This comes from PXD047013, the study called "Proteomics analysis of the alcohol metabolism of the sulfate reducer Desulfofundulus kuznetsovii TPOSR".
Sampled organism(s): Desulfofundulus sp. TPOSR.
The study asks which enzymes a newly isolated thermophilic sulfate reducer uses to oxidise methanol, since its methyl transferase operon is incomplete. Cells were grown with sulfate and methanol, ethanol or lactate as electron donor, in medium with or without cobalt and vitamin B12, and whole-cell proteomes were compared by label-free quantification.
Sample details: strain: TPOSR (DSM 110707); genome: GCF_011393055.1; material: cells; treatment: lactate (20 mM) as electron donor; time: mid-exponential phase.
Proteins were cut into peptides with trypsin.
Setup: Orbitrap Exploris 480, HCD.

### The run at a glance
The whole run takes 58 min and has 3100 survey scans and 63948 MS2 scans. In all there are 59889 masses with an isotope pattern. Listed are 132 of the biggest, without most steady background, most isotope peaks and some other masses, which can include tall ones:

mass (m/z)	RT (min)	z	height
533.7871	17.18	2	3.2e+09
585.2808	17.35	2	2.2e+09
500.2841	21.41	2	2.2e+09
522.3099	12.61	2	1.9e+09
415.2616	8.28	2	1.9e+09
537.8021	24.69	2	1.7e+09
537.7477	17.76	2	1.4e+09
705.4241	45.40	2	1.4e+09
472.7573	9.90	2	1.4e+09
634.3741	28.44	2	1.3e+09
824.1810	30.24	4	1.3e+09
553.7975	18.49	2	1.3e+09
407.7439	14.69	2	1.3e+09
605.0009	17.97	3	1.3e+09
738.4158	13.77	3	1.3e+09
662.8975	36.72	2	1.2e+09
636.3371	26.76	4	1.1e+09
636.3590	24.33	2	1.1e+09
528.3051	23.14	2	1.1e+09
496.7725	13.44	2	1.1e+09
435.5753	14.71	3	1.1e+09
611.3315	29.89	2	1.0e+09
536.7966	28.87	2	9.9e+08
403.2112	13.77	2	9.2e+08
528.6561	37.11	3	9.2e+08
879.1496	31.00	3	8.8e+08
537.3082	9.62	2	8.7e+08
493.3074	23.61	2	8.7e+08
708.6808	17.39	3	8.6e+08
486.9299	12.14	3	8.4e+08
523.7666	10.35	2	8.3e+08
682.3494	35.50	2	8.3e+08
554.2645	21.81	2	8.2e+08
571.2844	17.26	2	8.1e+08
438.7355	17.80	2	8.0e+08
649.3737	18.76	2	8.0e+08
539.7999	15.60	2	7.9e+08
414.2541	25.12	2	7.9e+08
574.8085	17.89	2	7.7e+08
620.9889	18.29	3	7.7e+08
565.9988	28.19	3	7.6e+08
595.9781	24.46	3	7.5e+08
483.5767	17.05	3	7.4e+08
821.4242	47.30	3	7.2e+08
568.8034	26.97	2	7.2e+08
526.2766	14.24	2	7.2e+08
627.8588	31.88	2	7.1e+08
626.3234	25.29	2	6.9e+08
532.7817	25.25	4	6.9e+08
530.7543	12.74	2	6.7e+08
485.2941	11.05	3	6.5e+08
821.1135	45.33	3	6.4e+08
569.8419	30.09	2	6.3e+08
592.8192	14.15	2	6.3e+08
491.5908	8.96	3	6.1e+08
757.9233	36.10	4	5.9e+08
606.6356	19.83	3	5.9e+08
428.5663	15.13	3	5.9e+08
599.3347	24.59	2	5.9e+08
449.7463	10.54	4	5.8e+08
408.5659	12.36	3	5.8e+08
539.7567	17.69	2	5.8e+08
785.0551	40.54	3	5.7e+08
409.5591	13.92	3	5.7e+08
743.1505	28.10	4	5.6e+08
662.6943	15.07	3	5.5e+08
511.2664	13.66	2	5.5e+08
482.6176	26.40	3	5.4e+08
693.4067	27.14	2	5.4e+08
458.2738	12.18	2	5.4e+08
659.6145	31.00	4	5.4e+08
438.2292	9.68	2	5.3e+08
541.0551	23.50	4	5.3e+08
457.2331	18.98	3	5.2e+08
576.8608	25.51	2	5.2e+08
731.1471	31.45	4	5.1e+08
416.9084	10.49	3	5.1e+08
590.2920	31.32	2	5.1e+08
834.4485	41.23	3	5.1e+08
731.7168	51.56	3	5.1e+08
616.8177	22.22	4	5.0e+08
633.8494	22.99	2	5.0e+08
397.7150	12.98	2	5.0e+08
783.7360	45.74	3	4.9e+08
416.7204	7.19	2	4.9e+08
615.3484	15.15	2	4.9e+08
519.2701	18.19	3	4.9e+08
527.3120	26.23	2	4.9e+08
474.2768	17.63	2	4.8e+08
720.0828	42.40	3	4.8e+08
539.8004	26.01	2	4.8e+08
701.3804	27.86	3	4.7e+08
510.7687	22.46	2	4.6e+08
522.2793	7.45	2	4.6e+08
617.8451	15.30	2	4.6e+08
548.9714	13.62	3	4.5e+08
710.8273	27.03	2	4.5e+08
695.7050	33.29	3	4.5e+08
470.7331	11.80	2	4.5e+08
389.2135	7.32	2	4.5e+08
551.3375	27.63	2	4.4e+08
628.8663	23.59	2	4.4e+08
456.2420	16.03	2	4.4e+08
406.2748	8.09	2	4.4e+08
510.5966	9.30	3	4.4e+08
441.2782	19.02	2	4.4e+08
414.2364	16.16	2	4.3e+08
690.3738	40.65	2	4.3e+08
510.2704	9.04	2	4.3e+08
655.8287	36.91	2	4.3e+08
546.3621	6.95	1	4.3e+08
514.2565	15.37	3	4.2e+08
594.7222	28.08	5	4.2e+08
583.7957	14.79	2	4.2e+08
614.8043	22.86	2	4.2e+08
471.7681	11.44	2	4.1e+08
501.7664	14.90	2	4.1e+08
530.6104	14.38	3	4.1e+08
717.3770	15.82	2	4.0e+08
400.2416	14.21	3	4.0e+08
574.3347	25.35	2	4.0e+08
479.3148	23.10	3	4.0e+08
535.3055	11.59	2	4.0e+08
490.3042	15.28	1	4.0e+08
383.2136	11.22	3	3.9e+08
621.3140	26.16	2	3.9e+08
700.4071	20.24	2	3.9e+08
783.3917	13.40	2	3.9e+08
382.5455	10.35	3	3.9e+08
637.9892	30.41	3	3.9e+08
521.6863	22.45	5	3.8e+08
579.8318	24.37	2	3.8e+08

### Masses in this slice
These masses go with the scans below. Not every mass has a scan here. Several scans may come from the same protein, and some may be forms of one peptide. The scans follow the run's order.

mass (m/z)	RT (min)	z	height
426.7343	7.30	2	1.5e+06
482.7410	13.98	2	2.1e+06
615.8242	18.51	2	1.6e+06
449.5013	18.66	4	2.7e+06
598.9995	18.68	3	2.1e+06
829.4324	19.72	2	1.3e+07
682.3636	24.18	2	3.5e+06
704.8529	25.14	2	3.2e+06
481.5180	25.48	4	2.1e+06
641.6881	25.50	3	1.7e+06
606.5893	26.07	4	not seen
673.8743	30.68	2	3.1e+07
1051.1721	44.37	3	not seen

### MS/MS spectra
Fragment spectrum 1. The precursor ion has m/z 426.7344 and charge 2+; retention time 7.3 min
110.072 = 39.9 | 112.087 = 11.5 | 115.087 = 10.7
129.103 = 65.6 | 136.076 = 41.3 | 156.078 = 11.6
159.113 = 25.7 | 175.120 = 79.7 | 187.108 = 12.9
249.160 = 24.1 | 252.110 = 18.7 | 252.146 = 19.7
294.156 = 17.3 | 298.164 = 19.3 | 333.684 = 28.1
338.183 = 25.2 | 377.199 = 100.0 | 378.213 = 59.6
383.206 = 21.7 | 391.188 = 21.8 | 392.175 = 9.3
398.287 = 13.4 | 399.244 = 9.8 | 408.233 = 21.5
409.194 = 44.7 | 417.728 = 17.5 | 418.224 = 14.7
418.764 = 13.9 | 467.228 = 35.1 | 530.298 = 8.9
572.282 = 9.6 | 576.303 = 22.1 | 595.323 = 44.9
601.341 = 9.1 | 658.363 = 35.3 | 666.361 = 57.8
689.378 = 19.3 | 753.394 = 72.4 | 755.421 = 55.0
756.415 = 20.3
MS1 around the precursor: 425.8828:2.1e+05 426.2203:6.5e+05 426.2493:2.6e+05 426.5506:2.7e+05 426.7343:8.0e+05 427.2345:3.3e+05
Matched peaks: 175.120 [y1 +R] | 338.183 [y2 +Y] | 467.228 [y3 +E] | 595.323 [y4 +K] | 298.164 [y4^2] | 666.361 [y5 +A] | 333.684 [y5^2] | 753.394 [y6 +S] | 377.199 [y6^2] | 187.108 [b2 +VS] | 159.113 [a2] | 417.728 [p-H2O^2] | 418.224 [p-NH3^2] | 112.087 [imm R-NH3] | 136.076 [imm Y]
Best candidate: VSAKEYR
Match probability: 99%
Alternative assignments: none found
Source protein: methylmalonyl-CoA mutase (SAMN02745219_00420, A0A1M6BJS7, Desulfofundulus thermosubterraneus)

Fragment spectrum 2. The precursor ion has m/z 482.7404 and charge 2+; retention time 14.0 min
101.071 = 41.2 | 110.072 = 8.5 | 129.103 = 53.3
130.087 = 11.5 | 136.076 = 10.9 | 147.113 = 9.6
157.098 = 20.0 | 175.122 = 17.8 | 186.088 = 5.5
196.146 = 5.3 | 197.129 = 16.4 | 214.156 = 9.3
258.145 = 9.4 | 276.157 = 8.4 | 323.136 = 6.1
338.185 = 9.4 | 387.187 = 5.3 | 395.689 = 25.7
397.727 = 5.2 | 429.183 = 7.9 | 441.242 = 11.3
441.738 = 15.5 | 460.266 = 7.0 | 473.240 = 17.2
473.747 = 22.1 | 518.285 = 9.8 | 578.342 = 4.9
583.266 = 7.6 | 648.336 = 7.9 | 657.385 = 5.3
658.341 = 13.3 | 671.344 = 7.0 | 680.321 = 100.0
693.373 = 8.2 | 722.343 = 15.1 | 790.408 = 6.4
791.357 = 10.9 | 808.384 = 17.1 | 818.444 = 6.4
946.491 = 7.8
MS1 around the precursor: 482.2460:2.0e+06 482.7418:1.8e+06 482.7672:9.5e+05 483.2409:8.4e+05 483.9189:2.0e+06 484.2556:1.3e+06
Matched peaks: 175.122 [y1 +R] | 338.185 [y2 +Y] | 583.266 [y4 +NM] | 680.321 [y5 +P] | 808.384 [y6 +Q] | 157.098 [b2 +GV] | 791.357 [y6-NH3] | 129.103 [a2] | 101.071 [imm Q] | 136.076 [imm Y]
Best candidate: GVQPNMYR
Match probability: 99%
Alternative assignments: none found
Source protein: methylmalonyl-CoA mutase (SAMN02745219_00420, A0A1M6BJS7, Desulfofundulus thermosubterraneus)

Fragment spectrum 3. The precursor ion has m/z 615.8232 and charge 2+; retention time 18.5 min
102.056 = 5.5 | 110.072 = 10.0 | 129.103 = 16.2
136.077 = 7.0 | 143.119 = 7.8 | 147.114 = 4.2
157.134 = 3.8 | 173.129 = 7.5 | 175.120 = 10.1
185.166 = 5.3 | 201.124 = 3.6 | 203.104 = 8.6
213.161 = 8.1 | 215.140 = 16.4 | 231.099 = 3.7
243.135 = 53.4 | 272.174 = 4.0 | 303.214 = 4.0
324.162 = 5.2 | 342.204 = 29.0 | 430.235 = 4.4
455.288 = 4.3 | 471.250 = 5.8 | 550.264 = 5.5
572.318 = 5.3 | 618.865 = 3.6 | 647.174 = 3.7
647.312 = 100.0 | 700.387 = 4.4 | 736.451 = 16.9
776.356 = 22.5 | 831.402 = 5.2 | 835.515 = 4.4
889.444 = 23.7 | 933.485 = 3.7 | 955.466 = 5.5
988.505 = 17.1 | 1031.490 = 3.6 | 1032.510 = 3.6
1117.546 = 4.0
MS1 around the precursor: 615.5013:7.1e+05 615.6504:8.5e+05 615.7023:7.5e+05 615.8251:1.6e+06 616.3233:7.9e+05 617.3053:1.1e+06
Matched peaks: 175.120 [y1 +R] | 550.264 [y6] | 647.312 [y7 +P] | 324.162 [y7^2] | 776.356 [y8 +E] | 889.444 [y9 +L] | 988.505 [y10 +V] | 1117.546 [y11 +E] | 243.135 [b2 +IE] | 342.204 [b3 +V] | 455.288 [b4 +L] | 215.140 [a2] | 185.166 [internal VL-CO] | 213.161 [internal VL] | 471.250 [internal EVLE] | 102.056 [imm E]
Best candidate: IEVLEPGSSSGR
Match probability: 99%
Alternative assignments: none found
Source protein: MOSC domain-containing protein (SAMN02745219_00097, A0A1M6ACL8, Desulfofundulus thermosubterraneus)

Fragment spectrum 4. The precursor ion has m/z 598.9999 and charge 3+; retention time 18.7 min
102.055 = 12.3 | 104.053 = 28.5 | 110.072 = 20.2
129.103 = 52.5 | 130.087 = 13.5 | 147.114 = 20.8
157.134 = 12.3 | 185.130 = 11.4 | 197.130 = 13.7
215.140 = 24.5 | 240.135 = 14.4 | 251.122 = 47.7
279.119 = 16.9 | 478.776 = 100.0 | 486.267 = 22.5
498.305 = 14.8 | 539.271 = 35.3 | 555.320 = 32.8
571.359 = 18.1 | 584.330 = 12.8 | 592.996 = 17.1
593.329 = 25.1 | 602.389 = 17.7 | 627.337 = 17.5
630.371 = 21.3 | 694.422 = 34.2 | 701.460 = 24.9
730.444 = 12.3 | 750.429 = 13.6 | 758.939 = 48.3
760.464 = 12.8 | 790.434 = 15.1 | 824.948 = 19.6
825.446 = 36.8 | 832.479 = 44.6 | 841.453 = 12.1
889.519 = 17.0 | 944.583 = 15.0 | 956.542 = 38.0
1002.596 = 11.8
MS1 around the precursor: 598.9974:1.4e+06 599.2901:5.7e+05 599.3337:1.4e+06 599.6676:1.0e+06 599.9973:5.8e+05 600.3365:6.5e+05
Matched peaks: 147.114 [y1 +K] | 760.464 [y7] | 889.519 [y8 +E] | 1002.596 [y9 +L] | 630.371 [y11^2 +EK] | 694.422 [y12^2 +K] | 758.939 [y13^2 +E] | 832.479 [y14^2 +F] | 555.320 [y14^3] | 279.119 [b2 +MF] | 824.948 [b14^2] | 129.103 [y1-H2O] | 130.087 [y1-NH3] | 750.429 [y13-NH3^2] | 251.122 [a2] | 592.996 [p-H2O^3] | 593.329 [p-NH3^3] | 486.267 [internal ESIR] | 102.055 [imm E] | 104.053 [imm M] | 825.446 [b14^2 M+1]
Best candidate: MFEKEKLESIRVSAK
Match probability: 99%
Alternative assignments: none found
Source protein: methylmalonyl-CoA mutase (SAMN02745219_00420, A0A1M6BJS7, Desulfofundulus thermosubterraneus)

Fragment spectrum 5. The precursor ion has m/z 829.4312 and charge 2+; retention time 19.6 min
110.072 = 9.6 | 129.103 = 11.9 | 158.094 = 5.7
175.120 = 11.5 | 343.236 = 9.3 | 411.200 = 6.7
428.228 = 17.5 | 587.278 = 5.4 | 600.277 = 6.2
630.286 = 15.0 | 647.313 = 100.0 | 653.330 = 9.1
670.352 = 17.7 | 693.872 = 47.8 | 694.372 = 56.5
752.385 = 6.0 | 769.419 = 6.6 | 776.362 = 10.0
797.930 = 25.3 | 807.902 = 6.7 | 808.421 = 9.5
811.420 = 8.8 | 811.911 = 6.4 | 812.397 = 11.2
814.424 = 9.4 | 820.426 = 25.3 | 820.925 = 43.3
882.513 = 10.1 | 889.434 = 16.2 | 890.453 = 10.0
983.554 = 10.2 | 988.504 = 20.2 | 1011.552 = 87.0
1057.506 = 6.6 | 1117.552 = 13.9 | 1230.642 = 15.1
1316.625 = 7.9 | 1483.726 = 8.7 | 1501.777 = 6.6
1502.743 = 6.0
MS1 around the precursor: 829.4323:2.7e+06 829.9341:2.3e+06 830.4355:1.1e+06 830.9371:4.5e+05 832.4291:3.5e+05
Relative to scan 3, the neutral mass is about 427.22 Da heavier. The peaks in common include that scan's y1, y7, y8, y9, y10 and y11. Moved by the same mass: scan 3's b2 to 670.352 (b6 here), b3 to 769.419 (b7 here), b4 to 882.513 (b8 here).
Matched peaks: 175.120 [y1 +R] | 647.313 [y7] | 776.362 [y8 +E] | 889.434 [y9 +L] | 988.504 [y10 +V] | 1117.552 [y11 +E] | 1230.642 [y12 +I] | 693.872 [y13^2 +R] | 1501.777 [y14 +D] | 428.228 [b4] | 670.352 [b6 +IE] | 769.419 [b7 +V] | 882.513 [b8 +L] | 1011.552 [b9 +E] | 1483.726 [b15] | 158.094 [y1-NH3] | 630.286 [y7-NH3] | 411.200 [b4-NH3] | 653.330 [b6-NH3] | 752.385 [b7-NH3] | 129.103 [a2] | 983.554 [a9] | 820.426 [p-H2O^2] | 820.925 [p-NH3^2] | 694.372 [y13^2 M+1]
Best candidate: VGDRIEVLEPGSSSGR
Match probability: 99%
Alternative assignments: none found
Source protein: MOSC domain-containing protein (SAMN02745219_00097, A0A1M6ACL8, Desulfofundulus thermosubterraneus)

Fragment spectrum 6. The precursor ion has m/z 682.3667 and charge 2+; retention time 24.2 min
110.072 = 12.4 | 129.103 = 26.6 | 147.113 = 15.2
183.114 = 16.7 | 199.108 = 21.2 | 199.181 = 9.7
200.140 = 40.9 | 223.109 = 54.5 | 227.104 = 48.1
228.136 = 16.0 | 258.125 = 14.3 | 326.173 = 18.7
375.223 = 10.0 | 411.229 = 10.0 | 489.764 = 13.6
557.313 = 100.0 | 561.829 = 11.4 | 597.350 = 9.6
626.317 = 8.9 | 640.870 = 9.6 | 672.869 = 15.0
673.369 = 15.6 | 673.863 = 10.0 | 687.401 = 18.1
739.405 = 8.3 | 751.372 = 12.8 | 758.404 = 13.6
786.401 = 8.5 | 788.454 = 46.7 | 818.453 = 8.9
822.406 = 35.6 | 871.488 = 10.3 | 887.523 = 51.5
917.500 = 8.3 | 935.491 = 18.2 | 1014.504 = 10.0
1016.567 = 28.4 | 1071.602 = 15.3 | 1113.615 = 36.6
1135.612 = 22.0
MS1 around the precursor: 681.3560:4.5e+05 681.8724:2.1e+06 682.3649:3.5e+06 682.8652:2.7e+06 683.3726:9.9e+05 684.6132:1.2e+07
Matched peaks: 147.113 [y1 +K] | 751.372 [y6] | 822.406 [y7 +A] | 935.491 [y8 +L] | 1135.612 [y10 +SL] | 228.136 [b2 +QV] | 129.103 [y1-H2O] | 758.404 [y7-CH4SO] | 871.488 [y8-CH4SO] | 411.229 [b4-NH3] | 200.140 [a2] | 672.869 [p-H2O^2] | 673.369 [p-NH3^2]
Best candidate: QVSLLAM(+15.99)ESIQK picked at isotope +1
Match probability: 50%
Alternative assignments: Q(+0.98)VSLLAM(+15.99)ESIQK (prob. 10%)
Source protein: MOSC domain-containing protein (SAMN02745219_00097, A0A1M6ACL8, Desulfofundulus thermosubterraneus), if the peptide is right

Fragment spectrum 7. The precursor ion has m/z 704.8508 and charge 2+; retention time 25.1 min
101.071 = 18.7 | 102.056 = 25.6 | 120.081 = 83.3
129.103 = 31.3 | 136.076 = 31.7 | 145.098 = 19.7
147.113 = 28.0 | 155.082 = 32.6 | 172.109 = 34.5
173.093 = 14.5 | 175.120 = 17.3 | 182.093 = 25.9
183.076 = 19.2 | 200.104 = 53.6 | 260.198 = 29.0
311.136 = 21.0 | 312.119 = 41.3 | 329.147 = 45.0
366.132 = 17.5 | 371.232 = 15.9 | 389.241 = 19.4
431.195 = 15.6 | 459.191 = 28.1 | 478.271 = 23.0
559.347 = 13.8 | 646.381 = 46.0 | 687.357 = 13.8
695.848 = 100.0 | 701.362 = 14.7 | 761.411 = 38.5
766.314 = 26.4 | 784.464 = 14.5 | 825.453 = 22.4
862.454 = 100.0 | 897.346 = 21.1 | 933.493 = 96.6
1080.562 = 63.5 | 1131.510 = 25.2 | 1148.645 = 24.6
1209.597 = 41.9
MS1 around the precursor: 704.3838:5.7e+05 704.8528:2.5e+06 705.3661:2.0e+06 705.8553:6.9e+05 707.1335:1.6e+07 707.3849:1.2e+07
Matched peaks: 147.113 [y1 +K] | 260.198 [y2 +I] | 389.241 [y3 +E] | 559.347 [y5 +GI] | 646.381 [y6 +S] | 761.411 [y7 +D] | 862.454 [y8 +T] | 933.493 [y9 +A] | 1080.562 [y10 +F] | 1209.597 [y11 +E] | 200.104 [b2 +QA] | 329.147 [b3 +E] | 129.103 [y1-H2O] | 371.232 [y3-H2O] | 182.093 [b2-H2O] | 183.076 [b2-NH3] | 311.136 [b3-H2O] | 312.119 [b3-NH3] | 459.191 [b4-NH3] | 1131.510 [b11-H2O] | 101.071 [a1] | 172.109 [a2] | 695.848 [p-H2O^2] | 145.098 [internal AT-CO] | 155.082 [internal AT-H2O] | 173.093 [internal AT] | 102.056 [imm E] | 120.081 [imm F]
Best candidate: QAEFATDSGIEIK
Match probability: 90%
Alternative assignments: none found
Source protein: methylmalonyl-CoA mutase (SAMN02745219_00420, A0A1M6BJS7, Desulfofundulus thermosubterraneus)

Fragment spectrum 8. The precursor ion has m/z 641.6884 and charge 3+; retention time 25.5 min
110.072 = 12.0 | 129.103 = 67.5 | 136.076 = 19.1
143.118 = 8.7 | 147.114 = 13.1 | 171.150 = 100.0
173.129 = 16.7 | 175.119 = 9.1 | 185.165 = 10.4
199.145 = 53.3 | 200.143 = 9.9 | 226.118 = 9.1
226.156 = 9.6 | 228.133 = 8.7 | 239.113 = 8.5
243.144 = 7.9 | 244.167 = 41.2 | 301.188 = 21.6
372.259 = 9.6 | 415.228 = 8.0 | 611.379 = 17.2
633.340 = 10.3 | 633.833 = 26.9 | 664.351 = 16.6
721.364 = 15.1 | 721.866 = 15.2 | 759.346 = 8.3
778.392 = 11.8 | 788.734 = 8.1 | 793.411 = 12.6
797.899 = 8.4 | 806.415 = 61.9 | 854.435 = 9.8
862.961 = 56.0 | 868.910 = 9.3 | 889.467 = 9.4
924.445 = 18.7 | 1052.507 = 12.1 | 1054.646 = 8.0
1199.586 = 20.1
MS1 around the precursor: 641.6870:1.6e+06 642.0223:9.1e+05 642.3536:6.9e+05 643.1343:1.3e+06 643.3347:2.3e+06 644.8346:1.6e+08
Matched peaks: 147.114 [y1 +K] | 244.167 [y2 +P] | 372.259 [y3 +K] | 793.411 [y6 +EYE] | 924.445 [y7 +M] | 1052.507 [y8 +Q] | 1199.586 [y9 +F] | 664.351 [y10^2 +K] | 721.364 [y11^2 +N] | 806.415 [y13^2 +GI] | 862.961 [y14^2 +I] | 199.145 [b2 +VV] | 129.103 [y1-H2O] | 226.156 [y2-H2O] | 797.899 [y13-NH3^2] | 854.435 [y14-NH3^2] | 171.150 [a2] | 228.133 [internal IN] | 243.144 [internal NK] | 136.076 [imm Y] | 721.866 [y11^2 M+1]
Best candidate: VVIGINKFQMEYEKPK
Match probability: 99%
Alternative assignments: none found
Source protein: methylmalonyl-CoA mutase (SAMN02745219_00420, A0A1M6BJS7, Desulfofundulus thermosubterraneus)

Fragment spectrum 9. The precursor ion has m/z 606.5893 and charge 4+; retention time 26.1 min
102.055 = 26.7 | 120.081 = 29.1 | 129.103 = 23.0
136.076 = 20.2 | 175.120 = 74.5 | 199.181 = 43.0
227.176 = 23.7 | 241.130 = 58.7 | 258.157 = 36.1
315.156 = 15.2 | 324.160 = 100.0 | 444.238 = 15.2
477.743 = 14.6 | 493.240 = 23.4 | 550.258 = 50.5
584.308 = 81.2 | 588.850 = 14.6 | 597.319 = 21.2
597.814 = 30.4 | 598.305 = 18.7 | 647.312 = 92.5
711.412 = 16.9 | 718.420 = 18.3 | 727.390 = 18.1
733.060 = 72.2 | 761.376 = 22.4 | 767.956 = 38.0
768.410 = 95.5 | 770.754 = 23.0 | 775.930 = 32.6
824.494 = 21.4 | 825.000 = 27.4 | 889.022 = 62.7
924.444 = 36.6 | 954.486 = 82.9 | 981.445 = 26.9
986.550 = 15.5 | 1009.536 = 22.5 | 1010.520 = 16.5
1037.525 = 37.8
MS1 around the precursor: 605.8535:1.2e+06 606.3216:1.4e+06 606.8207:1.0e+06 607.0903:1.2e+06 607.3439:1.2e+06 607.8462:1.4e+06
Compared with scan 3, this peptide measures about 1192.70 Da heavier. Shared peaks include scan 3's y1, y6, y7 and y7^2.
Matched peaks: 175.120 [y1 +R] | 493.240 [y5] | 550.258 [y6 +G] | 647.312 [y7 +P] | 324.160 [y7^2] | 733.060 [y22^3] | 770.754 [y23^3 +L] | 227.176 [b2 +IL] | 718.420 [b14^2] | 767.956 [b15^2 +V] | 824.494 [b16^2 +L] | 889.022 [b17^2 +E] | 315.156 [y7-H2O^2] | 199.181 [a2] | 102.055 [imm E] | 825.000 [b16^2 M+1]
Best candidate: ILTGGPVKVGDRIEVLEPGSSSGR
Match probability: 90%
Alternative assignments: none found
Source protein: MOSC domain-containing protein (SAMN02745219_00097, A0A1M6ACL8, Desulfofundulus thermosubterraneus)

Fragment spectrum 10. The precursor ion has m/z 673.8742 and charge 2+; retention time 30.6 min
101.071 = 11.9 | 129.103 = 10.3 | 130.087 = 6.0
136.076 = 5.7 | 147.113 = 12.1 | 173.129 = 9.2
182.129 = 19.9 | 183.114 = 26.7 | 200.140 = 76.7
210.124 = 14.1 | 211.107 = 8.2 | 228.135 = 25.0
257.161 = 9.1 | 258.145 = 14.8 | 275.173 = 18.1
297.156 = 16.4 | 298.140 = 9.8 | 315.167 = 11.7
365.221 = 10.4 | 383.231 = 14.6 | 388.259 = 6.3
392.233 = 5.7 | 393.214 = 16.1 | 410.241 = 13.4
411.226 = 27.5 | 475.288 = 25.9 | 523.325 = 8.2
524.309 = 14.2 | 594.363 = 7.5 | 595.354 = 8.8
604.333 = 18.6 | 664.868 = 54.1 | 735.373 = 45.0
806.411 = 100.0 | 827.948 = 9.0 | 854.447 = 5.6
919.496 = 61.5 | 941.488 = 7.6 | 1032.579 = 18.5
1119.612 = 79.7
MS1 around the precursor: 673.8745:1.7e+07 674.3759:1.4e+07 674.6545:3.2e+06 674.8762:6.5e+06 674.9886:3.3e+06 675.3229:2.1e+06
Matched peaks: 147.113 [y1 +K] | 275.173 [y2 +Q] | 388.259 [y3 +I] | 475.288 [y4 +S] | 604.333 [y5 +E] | 735.373 [y6 +M] | 806.411 [y7 +A] | 919.496 [y8 +L] | 1032.579 [y9 +L] | 1119.612 [y10 +S] | 228.135 [b2 +QV] | 315.167 [b3 +S] | 129.103 [y1-H2O] | 130.087 [y1-NH3] | 257.161 [y2-H2O] | 258.145 [y2-NH3] | 210.124 [b2-H2O] | 211.107 [b2-NH3] | 297.156 [b3-H2O] | 298.140 [b3-NH3] | 410.241 [b4-H2O] | 411.226 [b4-NH3] | 523.325 [b5-H2O] | 524.309 [b5-NH3] | 594.363 [b6-H2O] | 854.447 [b8-H2O] | 941.488 [b9-H2O] | 101.071 [a1] | 200.140 [a2] | 664.868 [p-H2O^2]
Best candidate: QVSLLAMESIQK
Match probability: 99%
Alternative assignments: none found
Source protein: MOSC domain-containing protein (SAMN02745219_00097, A0A1M6ACL8, Desulfofundulus thermosubterraneus)

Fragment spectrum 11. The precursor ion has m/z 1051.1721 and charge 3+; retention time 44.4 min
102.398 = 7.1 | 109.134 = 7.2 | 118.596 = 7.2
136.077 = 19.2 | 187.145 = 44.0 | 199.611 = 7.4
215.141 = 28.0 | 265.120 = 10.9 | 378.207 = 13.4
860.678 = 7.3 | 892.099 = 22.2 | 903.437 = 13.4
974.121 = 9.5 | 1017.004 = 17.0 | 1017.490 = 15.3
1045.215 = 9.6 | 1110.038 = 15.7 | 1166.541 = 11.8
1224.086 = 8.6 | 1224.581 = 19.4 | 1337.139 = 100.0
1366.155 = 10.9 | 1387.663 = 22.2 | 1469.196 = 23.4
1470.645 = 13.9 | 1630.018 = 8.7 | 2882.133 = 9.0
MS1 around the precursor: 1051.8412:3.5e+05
Matched peaks: 1017.004 [y17^2] | 1110.038 [y19^2 +AD] | 1224.086 [y21^2 +DI] | 1337.139 [y23^2 +PE] | 1387.663 [y24^2 +T] | 1469.196 [y25^2 +Y] | 1017.490 [y26^3 +L] | 215.141 [b2 +TL] | 378.207 [b3 +Y] | 187.145 [a2] | 265.120 [internal YT] | 136.077 [imm Y] | 1224.581 [y21^2 M+1]
Best candidate: TLYTPEDIADLDYERDLGFPGSYPFTR
Match probability: 60%
Alternative assignments: none found
Source protein: methylmalonyl-CoA mutase (SAMN02745219_00420, A0A1M6BJS7, Desulfofundulus thermosubterraneus), if the peptide is right

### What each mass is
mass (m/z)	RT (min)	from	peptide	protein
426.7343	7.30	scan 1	VSAKEYR	methylmalonyl-CoA mutase (A0A1M6BJS7)
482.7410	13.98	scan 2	GVQPNMYR	methylmalonyl-CoA mutase (A0A1M6BJS7)
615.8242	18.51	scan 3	IEVLEPGSSSGR	MOSC domain-containing protein (A0A1M6ACL8)
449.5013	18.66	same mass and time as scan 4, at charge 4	MFEKEKLESIRVSAK	methylmalonyl-CoA mutase (A0A1M6BJS7)
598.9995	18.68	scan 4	MFEKEKLESIRVSAK	methylmalonyl-CoA mutase (A0A1M6BJS7)
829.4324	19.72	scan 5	VGDRIEVLEPGSSSGR	MOSC domain-containing protein (A0A1M6ACL8)
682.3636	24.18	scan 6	QVSLLAM(+15.99)ESIQK picked at isotope +1 (uncertain)	MOSC domain-containing protein (A0A1M6ACL8), if the peptide is right
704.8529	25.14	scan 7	QAEFATDSGIEIK	methylmalonyl-CoA mutase (A0A1M6BJS7)
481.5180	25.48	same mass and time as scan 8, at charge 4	VVIGINKFQMEYEKPK	methylmalonyl-CoA mutase (A0A1M6BJS7)
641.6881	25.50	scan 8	VVIGINKFQMEYEKPK	methylmalonyl-CoA mutase (A0A1M6BJS7)
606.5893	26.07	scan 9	ILTGGPVKVGDRIEVLEPGSSSGR	MOSC domain-containing protein (A0A1M6ACL8)
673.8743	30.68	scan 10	QVSLLAMESIQK	MOSC domain-containing protein (A0A1M6ACL8)
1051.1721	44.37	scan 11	TLYTPEDIADLDYERDLGFPGSYPFTR (uncertain)	methylmalonyl-CoA mutase (A0A1M6BJS7), if the peptide is right

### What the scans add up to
- Scans 1, 2, 4, 7 and 8: 5 peptides of methylmalonyl-CoA mutase (SAMN02745219_00420, A0A1M6BJS7, Desulfofundulus thermosubterraneus). These scans cover residues 1-18, 32-44, 72-79 and 461-476 of its 556 residues. Scan 11 may belong here too.
- Scans 3, 5, 9 and 10: 4 peptides of MOSC domain-containing protein (SAMN02745219_00097, A0A1M6ACL8, Desulfofundulus thermosubterraneus). These scans cover residues 43-54 and 128-151 of its 151 residues. Scan 6 may belong here too.